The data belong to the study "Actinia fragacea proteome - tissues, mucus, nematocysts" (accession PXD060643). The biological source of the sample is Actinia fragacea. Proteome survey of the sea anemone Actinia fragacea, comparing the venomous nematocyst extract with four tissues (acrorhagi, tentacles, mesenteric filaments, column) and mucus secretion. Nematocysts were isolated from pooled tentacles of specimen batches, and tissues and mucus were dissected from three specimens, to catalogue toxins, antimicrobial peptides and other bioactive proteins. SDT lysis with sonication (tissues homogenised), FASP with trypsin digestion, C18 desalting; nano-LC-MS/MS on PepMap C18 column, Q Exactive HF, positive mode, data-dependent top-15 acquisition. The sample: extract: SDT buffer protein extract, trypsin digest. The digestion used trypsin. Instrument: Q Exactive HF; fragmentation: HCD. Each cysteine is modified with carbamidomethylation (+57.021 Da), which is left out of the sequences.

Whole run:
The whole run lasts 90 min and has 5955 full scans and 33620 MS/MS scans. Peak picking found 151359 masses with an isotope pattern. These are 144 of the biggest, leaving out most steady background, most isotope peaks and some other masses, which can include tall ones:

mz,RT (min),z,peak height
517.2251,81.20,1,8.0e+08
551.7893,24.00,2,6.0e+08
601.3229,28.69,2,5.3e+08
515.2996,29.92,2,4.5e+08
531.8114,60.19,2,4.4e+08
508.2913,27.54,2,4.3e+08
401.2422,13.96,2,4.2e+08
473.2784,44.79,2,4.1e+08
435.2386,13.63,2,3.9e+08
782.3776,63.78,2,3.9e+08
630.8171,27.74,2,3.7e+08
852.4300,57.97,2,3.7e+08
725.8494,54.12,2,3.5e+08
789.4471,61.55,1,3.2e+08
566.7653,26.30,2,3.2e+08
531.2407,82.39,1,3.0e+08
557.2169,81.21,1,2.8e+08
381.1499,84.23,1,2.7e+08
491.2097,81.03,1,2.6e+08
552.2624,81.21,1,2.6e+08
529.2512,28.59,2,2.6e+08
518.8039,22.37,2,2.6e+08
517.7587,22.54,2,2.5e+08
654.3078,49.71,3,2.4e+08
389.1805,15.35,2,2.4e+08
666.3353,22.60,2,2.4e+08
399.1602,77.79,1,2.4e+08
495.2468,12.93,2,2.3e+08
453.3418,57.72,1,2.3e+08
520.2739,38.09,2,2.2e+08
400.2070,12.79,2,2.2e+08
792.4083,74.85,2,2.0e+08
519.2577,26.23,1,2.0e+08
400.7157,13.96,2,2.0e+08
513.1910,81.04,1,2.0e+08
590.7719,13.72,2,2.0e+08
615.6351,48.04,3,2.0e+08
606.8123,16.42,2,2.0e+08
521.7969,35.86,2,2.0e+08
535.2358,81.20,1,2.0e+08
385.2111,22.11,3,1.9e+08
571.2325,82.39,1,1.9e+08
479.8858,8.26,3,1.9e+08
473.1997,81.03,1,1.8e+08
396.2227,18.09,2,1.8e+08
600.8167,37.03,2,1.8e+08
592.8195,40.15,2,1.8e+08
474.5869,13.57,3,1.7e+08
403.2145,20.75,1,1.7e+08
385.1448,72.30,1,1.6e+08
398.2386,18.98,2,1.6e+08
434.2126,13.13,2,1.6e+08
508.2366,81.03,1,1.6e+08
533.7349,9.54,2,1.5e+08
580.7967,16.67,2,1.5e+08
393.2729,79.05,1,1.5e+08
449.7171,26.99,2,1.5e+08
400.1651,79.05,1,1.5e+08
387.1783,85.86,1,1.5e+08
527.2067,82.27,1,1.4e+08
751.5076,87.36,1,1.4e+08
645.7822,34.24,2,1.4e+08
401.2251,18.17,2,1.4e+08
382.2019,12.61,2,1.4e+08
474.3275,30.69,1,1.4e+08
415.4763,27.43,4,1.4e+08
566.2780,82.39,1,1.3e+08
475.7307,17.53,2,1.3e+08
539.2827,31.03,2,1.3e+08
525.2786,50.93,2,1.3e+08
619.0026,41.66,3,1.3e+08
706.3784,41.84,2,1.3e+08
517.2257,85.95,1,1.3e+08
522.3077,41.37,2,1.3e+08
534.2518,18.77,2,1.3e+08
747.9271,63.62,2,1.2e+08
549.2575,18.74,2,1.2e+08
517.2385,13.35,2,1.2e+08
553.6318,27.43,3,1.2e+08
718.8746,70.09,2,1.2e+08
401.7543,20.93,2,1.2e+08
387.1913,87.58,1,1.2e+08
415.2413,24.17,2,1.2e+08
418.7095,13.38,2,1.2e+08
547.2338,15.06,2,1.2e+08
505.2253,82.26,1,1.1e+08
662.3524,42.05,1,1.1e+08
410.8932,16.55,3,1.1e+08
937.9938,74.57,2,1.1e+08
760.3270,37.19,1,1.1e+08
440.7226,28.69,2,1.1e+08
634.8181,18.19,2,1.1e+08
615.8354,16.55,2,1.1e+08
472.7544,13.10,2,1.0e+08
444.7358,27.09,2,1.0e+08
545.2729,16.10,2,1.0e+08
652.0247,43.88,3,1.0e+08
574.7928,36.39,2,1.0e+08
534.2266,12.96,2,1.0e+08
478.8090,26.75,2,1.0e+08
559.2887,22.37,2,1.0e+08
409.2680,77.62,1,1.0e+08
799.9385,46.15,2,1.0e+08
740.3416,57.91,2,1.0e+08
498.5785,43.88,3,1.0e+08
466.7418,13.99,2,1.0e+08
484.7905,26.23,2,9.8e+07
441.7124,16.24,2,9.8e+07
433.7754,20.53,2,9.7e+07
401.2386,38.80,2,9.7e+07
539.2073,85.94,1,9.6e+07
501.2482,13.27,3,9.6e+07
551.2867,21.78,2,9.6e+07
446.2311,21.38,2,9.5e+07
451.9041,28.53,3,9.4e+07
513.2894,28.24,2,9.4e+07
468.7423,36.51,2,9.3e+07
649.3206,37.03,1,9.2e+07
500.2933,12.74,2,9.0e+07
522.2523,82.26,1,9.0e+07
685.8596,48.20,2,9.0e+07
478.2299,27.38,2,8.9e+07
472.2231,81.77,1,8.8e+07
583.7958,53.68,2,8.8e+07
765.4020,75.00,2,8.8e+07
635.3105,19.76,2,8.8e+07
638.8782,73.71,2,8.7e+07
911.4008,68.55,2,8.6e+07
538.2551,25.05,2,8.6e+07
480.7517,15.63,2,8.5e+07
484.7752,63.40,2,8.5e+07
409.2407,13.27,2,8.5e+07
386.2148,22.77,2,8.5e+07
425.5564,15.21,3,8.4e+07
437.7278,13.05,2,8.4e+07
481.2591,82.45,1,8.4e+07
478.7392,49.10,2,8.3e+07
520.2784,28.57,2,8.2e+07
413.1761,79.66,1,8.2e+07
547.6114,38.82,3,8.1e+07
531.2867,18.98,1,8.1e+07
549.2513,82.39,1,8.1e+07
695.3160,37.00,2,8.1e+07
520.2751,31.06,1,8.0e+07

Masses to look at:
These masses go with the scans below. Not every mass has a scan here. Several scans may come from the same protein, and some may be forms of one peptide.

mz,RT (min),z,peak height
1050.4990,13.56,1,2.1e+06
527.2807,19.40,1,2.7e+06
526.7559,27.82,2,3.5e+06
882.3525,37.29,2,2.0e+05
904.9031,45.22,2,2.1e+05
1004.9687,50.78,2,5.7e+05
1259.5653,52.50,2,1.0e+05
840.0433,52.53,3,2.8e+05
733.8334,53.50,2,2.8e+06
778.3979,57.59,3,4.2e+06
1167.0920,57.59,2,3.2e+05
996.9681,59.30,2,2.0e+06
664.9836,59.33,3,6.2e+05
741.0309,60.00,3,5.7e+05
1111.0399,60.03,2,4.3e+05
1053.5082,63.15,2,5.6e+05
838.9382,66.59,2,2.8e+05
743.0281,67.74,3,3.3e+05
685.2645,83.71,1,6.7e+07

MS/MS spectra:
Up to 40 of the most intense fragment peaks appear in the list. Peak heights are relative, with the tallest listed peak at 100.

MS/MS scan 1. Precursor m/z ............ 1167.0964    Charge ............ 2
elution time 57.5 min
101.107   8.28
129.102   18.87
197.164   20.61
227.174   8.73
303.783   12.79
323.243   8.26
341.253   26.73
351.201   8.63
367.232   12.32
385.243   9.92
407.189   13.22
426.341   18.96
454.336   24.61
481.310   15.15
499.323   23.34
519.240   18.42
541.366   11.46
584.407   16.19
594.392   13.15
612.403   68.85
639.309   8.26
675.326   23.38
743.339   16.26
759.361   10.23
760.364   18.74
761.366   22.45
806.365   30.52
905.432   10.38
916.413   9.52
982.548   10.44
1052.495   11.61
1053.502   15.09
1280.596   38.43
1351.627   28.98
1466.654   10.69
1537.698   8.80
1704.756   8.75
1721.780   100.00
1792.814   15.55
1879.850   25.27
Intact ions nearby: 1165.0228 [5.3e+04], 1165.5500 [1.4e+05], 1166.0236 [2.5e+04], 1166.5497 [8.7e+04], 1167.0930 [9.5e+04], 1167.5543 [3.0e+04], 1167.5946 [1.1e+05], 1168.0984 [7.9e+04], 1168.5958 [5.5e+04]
Best match: KVIISAPSADAPMFVMGVNEEK, probability 99%
Marked peaks:
101.11,a1
129.10,y1-18
227.17,int. II
323.24,b3-18
341.25,b3
385.24,int. IISA
426.34,a4
454.34,b4
519.24,y4
541.37,b5
584.41,a6
594.39,b6-18
612.40,b6
675.33,y6
806.37,y7
905.43,y8
982.55,b10
1052.50,y9
1053.50,y20^2+
1280.60,y11
1351.63,y12
1466.65,y13
1537.70,y14
1704.76,y16-17
1721.78,y16
1792.81,y17
1879.85,y18

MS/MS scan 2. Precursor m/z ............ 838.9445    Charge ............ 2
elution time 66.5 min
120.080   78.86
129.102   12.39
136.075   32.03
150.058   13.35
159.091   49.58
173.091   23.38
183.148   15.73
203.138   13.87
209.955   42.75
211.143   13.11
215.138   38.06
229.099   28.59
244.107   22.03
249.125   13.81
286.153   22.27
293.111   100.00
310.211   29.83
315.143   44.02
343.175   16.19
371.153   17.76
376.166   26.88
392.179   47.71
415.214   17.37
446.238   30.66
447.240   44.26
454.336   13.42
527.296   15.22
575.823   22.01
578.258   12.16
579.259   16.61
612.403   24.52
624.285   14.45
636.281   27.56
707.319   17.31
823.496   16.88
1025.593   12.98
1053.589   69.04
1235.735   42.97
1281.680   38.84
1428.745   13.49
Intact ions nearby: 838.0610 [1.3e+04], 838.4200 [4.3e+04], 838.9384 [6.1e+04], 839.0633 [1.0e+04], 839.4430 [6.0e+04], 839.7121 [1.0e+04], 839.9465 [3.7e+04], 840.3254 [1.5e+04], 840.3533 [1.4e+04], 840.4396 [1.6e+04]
Relative to scan 1, this peptide measures about 656.30 Da lighter. The peaks in common include that scan's b4 and b6. Moved by the same mass: scan 1's y7 to 150.06 (y1 here), y8 to 249.13 (y2 here), y11 to 624.29 (y5 here).
Best match: KVIISAPSADAPMFVM, probability 90%
Marked peaks:
120.08,imm F
150.06,y1
211.14,b2-17
249.13,y2
371.15,int. PSAD
376.17,int. PMF
454.34,b4
527.30,b11^2+
575.82,b12^2+
612.40,b6
624.29,y5
1025.59,a11
1053.59,b11
1281.68,b13
1428.75,b14

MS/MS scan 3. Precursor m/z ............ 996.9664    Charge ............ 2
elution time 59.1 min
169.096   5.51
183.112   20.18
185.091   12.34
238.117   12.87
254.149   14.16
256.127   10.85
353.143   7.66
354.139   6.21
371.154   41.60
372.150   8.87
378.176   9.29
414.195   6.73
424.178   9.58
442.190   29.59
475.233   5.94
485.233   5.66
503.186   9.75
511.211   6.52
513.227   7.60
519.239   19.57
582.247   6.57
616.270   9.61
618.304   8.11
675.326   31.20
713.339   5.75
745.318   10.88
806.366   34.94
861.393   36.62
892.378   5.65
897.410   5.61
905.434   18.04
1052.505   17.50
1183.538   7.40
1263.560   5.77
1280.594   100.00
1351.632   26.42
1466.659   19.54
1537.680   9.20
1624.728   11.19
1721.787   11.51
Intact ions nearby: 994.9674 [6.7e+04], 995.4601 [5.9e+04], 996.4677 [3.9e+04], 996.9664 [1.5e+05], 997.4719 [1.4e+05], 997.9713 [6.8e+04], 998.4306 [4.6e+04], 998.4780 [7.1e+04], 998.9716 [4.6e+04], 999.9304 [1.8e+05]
Compared with scan 1, the neutral mass is about 340.26 Da lighter. Recurring here: scan 1's y7, y8, y9, y11, y12, y13, y14 and y16.
Best match: ISAPSADAPMFVMGVNEEK, probability 99%
Marked peaks:
169.10,int. AP
183.11,b2-18
185.09,int. PS
238.12,int. SAP-18
254.15,b3-18
256.13,int. SAP
371.15,int. PSAD
442.19,int. PSADA
475.23,int. PMFV
519.24,y4
618.30,y5
675.33,y6
713.34,b8
806.37,y7
861.39,y16^2+
905.43,y8
1052.51,y9
1183.54,y10
1263.56,y11-17
1280.59,y11
1351.63,y12
1466.66,y13
1537.68,y14
1624.73,y15
1721.79,y16

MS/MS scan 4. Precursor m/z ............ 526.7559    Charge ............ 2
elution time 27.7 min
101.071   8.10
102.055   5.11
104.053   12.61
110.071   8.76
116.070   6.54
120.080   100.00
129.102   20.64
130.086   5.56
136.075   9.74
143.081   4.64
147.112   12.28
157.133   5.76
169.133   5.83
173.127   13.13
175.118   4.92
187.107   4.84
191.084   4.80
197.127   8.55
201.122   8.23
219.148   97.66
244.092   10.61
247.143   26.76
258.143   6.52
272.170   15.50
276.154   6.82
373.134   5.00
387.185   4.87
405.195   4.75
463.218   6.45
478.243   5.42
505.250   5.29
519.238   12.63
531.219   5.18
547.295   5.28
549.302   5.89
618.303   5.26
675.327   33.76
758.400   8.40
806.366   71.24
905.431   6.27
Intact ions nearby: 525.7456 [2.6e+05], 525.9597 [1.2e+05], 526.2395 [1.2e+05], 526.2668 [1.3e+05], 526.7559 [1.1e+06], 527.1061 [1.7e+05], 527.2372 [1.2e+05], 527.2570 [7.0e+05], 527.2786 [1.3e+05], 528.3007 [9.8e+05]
Compared with scan 3, the neutral mass is about 940.42 Da lighter. Recurring here: that scan's y4, y5, y6, y7 and y8.
Best match: FVMGVNEEK, probability 99%
Marked peaks:
102.06,imm E
104.05,imm M
120.08,imm F
129.10,y1-18
130.09,y1-17
147.11,y1
219.15,a2
244.09,int. NE
247.14,b2
258.14,y2-18
276.15,y2
373.13,int. NEE
387.19,y3-18
405.20,y3
519.24,y4
618.30,y5
675.33,y6
806.37,y7
905.43,y8

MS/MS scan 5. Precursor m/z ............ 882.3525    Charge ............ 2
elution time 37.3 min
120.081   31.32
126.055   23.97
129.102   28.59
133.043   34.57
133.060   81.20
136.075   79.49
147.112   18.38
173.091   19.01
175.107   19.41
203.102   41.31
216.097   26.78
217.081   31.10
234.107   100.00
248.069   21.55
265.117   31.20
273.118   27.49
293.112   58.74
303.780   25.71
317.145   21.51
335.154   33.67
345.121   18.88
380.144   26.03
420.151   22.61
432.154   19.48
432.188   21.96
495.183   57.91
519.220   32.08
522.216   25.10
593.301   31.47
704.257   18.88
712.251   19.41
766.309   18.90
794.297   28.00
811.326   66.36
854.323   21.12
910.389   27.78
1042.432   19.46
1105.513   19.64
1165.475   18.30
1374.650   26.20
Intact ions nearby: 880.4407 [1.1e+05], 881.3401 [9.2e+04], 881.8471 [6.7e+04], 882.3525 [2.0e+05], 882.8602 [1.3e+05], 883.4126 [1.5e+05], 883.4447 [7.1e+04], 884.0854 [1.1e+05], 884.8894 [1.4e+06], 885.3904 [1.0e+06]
Best match: YESSMNVVSNASCTTN, probability 90%
Marked peaks:
133.04,imm C(cam)
133.06,y1
136.08,imm Y
175.11,int. TT-28
203.10,int. TT
216.10,y2-18
217.08,y2-17
234.11,y2
248.07,int. SC
265.12,a2
273.12,int. SNA
293.11,b2
317.15,y3-18
335.15,y3
380.14,b3
420.15,int. SSMN
432.19,int. SMNV
495.18,y4
712.25,b6
794.30,b7-17
811.33,b7
854.32,y8
910.39,b8
1165.48,b11-17

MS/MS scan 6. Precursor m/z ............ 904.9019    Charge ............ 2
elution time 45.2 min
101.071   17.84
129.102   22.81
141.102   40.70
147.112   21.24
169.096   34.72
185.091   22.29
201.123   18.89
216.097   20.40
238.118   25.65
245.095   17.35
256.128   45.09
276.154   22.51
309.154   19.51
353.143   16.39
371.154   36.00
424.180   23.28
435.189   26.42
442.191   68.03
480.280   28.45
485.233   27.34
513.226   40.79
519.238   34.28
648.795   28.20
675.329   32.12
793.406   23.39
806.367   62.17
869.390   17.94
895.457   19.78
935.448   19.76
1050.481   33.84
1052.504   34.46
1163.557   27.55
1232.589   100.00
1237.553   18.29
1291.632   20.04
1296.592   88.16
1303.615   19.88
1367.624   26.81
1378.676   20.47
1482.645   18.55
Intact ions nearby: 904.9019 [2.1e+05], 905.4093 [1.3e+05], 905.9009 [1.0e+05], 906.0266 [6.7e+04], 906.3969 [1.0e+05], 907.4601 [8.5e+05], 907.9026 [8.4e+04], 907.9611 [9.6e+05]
Compared with scan 3, the neutral mass is about 184.13 Da lighter. The peaks in common include scan 3's y4, y6, y7 and y9.
Best match: APSADAPM[Oxidation]FVMGVNEEK, probability 80% / APSADAP[Oxidation]MFVMGVNEEK, probability 10%
Marked peaks for the leading candidate:
129.10,y1-18
141.10,a2
147.11,y1
169.10,b2
185.09,int. PS
238.12,b3-18
245.10,int. PM[Oxidation]
256.13,b3
276.15,y2
309.15,b4-18
371.15,int. PSAD
424.18,b5-18
442.19,b5
485.23,a6
513.23,b6
519.24,y4
648.80,y11^2+
675.33,y6
806.37,y7
869.39,y16^2+
1052.50,y9
1232.59,y11-64
1296.59,y11
1367.62,y12
1482.65,y13

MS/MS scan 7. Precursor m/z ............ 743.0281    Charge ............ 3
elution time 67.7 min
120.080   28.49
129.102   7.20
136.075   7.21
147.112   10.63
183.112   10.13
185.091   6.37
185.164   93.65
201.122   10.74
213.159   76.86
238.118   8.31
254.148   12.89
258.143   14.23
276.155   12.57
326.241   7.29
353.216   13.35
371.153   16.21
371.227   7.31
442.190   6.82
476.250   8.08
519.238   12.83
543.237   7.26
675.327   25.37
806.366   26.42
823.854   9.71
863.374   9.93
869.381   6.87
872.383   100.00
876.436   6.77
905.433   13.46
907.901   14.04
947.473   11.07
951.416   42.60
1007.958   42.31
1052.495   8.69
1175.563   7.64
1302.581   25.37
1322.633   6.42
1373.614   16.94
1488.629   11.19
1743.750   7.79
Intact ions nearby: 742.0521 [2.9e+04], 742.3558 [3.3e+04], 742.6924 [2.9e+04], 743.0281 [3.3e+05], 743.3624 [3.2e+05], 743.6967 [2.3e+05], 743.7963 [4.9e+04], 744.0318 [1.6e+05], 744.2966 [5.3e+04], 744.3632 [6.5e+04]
Relative to scan 1, the neutral mass is about 106.12 Da lighter. Recurring here: scan 1's y4, y6, y7, y8 and y9. Shifted by that mass: that scan's b10 to 876.44 (b9 here).
Best match: VIISAPSADAPMFVMGVNEEK and a sodium ion in place of a proton (+21.982 Da), position not fixed by the fragments, probability 90%
Marked peaks:
120.08,imm F
129.10,y1-18
147.11,y1
183.11,int. IS-18
185.09,int. PS
185.16,a2
201.12,int. IS
213.16,b2
258.14,y2-18
276.16,y2
326.24,b3
519.24,y4
675.33,y6
806.37,y7
823.85,y15^2+
863.37,y16-18^2+
872.38,y16^2+
876.44,b9
905.43,y8
907.90,y17^2+
947.47,b10
951.42,y18^2+
1007.96,y19^2+
1052.50,y9
1175.56,b12
1322.63,b13
1488.63,y13
1743.75,y16

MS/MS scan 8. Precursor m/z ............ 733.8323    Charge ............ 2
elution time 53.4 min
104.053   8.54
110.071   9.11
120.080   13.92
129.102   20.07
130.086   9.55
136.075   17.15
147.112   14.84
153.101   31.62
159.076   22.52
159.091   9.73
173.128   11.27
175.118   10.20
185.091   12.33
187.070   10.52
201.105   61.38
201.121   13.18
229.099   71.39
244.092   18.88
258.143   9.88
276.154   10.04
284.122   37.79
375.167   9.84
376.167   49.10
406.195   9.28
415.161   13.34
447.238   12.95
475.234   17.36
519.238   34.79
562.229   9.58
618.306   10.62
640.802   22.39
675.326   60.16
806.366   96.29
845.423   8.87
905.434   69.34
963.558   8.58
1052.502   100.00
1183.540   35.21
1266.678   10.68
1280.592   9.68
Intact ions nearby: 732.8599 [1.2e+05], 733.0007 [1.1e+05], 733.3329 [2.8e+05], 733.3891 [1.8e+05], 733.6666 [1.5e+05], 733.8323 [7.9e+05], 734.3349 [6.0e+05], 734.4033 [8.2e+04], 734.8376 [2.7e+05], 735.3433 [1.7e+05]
Against scan 4, this peptide measures about 414.15 Da heavier. Shared peaks include scan 4's y1, y2, y4, y5, y6, y7 and y8.
Best match: DAPMFVMGVNEEK, probability 99%
Marked peaks:
104.05,imm M
120.08,imm F
129.10,y1-18
130.09,y1-17
147.11,y1
159.08,a2
187.07,b2
201.11,int. PM-28
229.10,int. PM
244.09,int. NE
258.14,y2-18
276.15,y2
284.12,b3
376.17,int. PMF
415.16,b4
475.23,int. PMFV
519.24,y4
562.23,b5
618.31,y5
640.80,y11^2+
675.33,y6
806.37,y7
905.43,y8
1052.50,y9
1183.54,y10
1280.59,y11

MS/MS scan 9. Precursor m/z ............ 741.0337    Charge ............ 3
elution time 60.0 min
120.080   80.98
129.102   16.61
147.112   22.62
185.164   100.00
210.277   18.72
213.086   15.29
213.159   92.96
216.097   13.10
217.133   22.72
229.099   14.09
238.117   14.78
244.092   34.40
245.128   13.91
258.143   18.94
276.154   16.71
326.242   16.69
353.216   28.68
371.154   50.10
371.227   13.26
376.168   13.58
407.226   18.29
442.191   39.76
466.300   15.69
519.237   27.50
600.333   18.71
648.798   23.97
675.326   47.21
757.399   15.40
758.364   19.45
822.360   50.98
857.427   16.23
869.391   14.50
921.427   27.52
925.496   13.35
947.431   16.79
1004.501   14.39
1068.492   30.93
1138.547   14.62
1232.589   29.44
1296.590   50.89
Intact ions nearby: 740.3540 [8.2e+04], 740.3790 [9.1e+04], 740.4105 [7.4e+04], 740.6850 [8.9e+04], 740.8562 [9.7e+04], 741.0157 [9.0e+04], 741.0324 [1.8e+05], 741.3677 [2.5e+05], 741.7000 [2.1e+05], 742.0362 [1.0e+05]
Relative to scan 7, this peptide measures about 5.98 Da lighter. Shared peaks include scan 7's b2, b3, y1, y2, y4 and y6. Shifted by that mass, divided by the ion's charge: scan 7's y16^2+ to 869.39.
Best match: VIISAPSADAPMFVM[Oxidation]GVNEEK, probability 99%
Marked peaks:
120.08,imm F
129.10,y1-18
147.11,y1
185.16,a2
213.16,b2
216.10,int. NE-28
229.10,int. PM
244.09,int. NE
258.14,y2-18
276.15,y2
326.24,b3
371.15,int. PSAD
376.17,int. PMF
442.19,int. PSADA
466.30,b5-18
519.24,y4
648.80,y11^2+
675.33,y6
758.36,y7-64
822.36,y7
857.43,y8-64
869.39,y16^2+
921.43,y8
925.50,b10
1004.50,y9-64
1068.49,y9
1232.59,y11-64
1296.59,y11

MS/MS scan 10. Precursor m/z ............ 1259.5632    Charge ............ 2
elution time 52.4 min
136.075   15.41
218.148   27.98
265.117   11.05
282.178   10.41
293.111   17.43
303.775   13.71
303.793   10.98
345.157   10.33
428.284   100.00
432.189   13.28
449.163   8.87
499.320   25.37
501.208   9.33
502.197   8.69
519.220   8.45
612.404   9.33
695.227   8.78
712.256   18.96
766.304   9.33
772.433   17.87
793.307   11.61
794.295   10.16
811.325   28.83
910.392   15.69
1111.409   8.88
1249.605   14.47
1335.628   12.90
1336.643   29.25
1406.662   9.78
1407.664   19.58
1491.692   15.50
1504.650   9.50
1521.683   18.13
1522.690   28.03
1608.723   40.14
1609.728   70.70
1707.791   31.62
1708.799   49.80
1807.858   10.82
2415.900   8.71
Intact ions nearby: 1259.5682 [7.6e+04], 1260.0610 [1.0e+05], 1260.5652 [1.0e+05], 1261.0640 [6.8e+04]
Compared with scan 5, the neutral mass is about 754.42 Da heavier. The peaks in common include that scan's b2, b6, b7 and b8. Moved by the same mass: that scan's y8 to 1608.72 (y15 here).
Best match: YESSMNVVSN[Deamidated]ASCTTNCLAPIAK, probability 95%
Marked peaks:
136.08,imm Y
218.15,y2
265.12,a2
282.18,int. LAP
293.11,b2
345.16,int. MNV
428.28,y4
432.19,int. SMNV
449.16,b4-18
499.32,y5
612.40,y6
695.23,b6-17
712.26,b6
772.43,y7
793.31,b7-18
794.30,b7-17
811.33,b7
910.39,b8
1335.63,y12
1406.66,y13
1521.68,y14
1522.69,y14 M+1
1608.72,y15
1609.73,y15 M+1
1707.79,y16
1708.80,y16 M+1

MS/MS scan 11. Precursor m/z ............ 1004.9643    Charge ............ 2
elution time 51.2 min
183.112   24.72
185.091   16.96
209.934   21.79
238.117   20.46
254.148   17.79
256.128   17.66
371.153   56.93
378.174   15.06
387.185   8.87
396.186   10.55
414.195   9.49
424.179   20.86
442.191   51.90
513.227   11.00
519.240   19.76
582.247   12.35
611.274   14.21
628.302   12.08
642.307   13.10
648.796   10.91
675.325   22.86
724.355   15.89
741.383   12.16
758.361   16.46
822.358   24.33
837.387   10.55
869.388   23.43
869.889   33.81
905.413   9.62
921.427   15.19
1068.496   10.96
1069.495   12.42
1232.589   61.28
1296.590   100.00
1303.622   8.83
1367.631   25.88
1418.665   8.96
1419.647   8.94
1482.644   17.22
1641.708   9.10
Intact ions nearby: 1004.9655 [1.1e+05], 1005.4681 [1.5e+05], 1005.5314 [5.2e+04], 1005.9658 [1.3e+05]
Against scan 3, the neutral mass is about 16.00 Da heavier. The peaks in common include that scan's y4 and y6. Moved by the same mass: scan 3's y7 to 822.36, y8 to 921.43, y9 to 1068.50, y11 to 1296.59, y12 to 1367.63.
Best match: ISAPSADAPMFVM[Oxidation]GVNEEK, probability 99%
Marked peaks:
183.11,b2-18
185.09,int. PS
238.12,int. SAP-18
254.15,b3-18
256.13,int. SAP
371.15,int. PSAD
387.19,y3-18
442.19,int. PSADA
519.24,y4
642.31,b7
648.80,y11^2+
675.33,y6
758.36,y7-64
822.36,y7
837.39,y16-64^2+
869.39,y16^2+
869.89,y16^2+ M+1
921.43,y8
1068.50,y9
1069.50,y9 M+1
1232.59,y11-64
1296.59,y11
1303.62,y12-64
1367.63,y12
1482.64,y13

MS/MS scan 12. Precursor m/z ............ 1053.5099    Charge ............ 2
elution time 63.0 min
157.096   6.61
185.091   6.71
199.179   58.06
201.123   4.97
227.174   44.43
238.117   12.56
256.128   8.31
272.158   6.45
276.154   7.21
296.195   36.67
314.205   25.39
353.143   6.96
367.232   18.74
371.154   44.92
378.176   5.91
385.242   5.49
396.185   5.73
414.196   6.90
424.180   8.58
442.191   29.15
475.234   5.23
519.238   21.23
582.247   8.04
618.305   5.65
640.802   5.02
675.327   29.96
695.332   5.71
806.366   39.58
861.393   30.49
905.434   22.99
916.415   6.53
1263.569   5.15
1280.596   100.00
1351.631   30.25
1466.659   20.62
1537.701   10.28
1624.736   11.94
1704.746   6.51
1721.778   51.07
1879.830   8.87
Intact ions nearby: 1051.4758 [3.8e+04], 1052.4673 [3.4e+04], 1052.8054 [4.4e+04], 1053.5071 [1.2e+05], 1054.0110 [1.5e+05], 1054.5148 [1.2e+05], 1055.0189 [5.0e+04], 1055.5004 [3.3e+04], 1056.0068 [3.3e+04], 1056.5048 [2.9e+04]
Against scan 3, this peptide measures about 113.09 Da heavier. The peaks in common include scan 3's y8, y11, y12, y13, y14, y15, y16 and y16^2+.
Best match: IISAPSADAPMFVMGVNEEK, probability 99%
Marked peaks:
157.10,int. GV
185.09,int. PS
199.18,a2
201.12,int. IS
227.17,b2
238.12,int. SAP-18
256.13,int. SAP
272.16,int. ISA
276.15,y2
296.20,b3-18
314.21,b3
367.23,b4-18
371.15,int. PSAD
385.24,b4
442.19,int. PSADA
475.23,int. PMFV
519.24,y4
618.31,y5
640.80,y11^2+
675.33,y6
806.37,y7
861.39,y16^2+
905.43,y8
1263.57,y11-17
1280.60,y11
1351.63,y12
1466.66,y13
1537.70,y14
1624.74,y15
1704.75,y16-17
1721.78,y16
1879.83,y18

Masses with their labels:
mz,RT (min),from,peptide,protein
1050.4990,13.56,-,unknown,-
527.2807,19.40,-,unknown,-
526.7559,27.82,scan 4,FVMGVNEEK,Glyceraldehyde-3-phosphate dehydrogenase (A0A6P8I9T7)
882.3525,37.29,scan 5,YESSMNVVSNASCTTN,Glyceraldehyde-3-phosphate dehydrogenase (A0A6P8I9T7)
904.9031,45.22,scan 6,APSADAPM[Oxidation]FVMGVNEEK (site uncertain),Glyceraldehyde-3-phosphate dehydrogenase (A0A6P8I9T7)
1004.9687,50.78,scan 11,ISAPSADAPMFVM[Oxidation]GVNEEK,Glyceraldehyde-3-phosphate dehydrogenase (A0A6P8I9T7)
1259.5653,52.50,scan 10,YESSMNVVSN[Deamidated]ASCTTNCLAPIAK,Glyceraldehyde-3-phosphate dehydrogenase (A0A6P8I9T7)
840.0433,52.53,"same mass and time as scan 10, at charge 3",YESSMNVVSN[Deamidated]ASCTTNCLAPIAK,Glyceraldehyde-3-phosphate dehydrogenase (A0A6P8I9T7)
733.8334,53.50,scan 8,DAPMFVMGVNEEK,Glyceraldehyde-3-phosphate dehydrogenase (A0A6P8I9T7)
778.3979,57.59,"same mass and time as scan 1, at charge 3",KVIISAPSADAPMFVMGVNEEK,Glyceraldehyde-3-phosphate dehydrogenase (A0A6P8I9T7)
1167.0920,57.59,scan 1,KVIISAPSADAPMFVMGVNEEK,Glyceraldehyde-3-phosphate dehydrogenase (A0A6P8I9T7)
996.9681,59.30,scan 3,ISAPSADAPMFVMGVNEEK,Glyceraldehyde-3-phosphate dehydrogenase (A0A6P8I9T7)
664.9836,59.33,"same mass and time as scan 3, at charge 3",ISAPSADAPMFVMGVNEEK,Glyceraldehyde-3-phosphate dehydrogenase (A0A6P8I9T7)
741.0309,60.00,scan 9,VIISAPSADAPMFVM[Oxidation]GVNEEK,Glyceraldehyde-3-phosphate dehydrogenase (A0A6P8I9T7)
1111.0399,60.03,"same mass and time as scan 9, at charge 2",VIISAPSADAPMFVM[Oxidation]GVNEEK,Glyceraldehyde-3-phosphate dehydrogenase (A0A6P8I9T7)
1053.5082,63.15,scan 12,IISAPSADAPMFVMGVNEEK,Glyceraldehyde-3-phosphate dehydrogenase (A0A6P8I9T7)
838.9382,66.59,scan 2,KVIISAPSADAPMFVM,Glyceraldehyde-3-phosphate dehydrogenase (A0A6P8I9T7)
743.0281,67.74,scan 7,VIISAPSADAPMFVMGVNEEK with a sodium ion in place of a proton (+21.982 Da) (unlocalised),Glyceraldehyde-3-phosphate dehydrogenase (A0A6P8I9T7)
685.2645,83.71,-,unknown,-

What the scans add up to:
- Scans 1, 2, 3, 4, 5, 6, 7, 8, 9, 10, 11 and 12: 10 peptides of Glyceraldehyde-3-phosphate dehydrogenase (LOC116300146, A0A6P8I9T7, Actinia tenebrosa). These scans cover residues 117-161 of its 335 residues.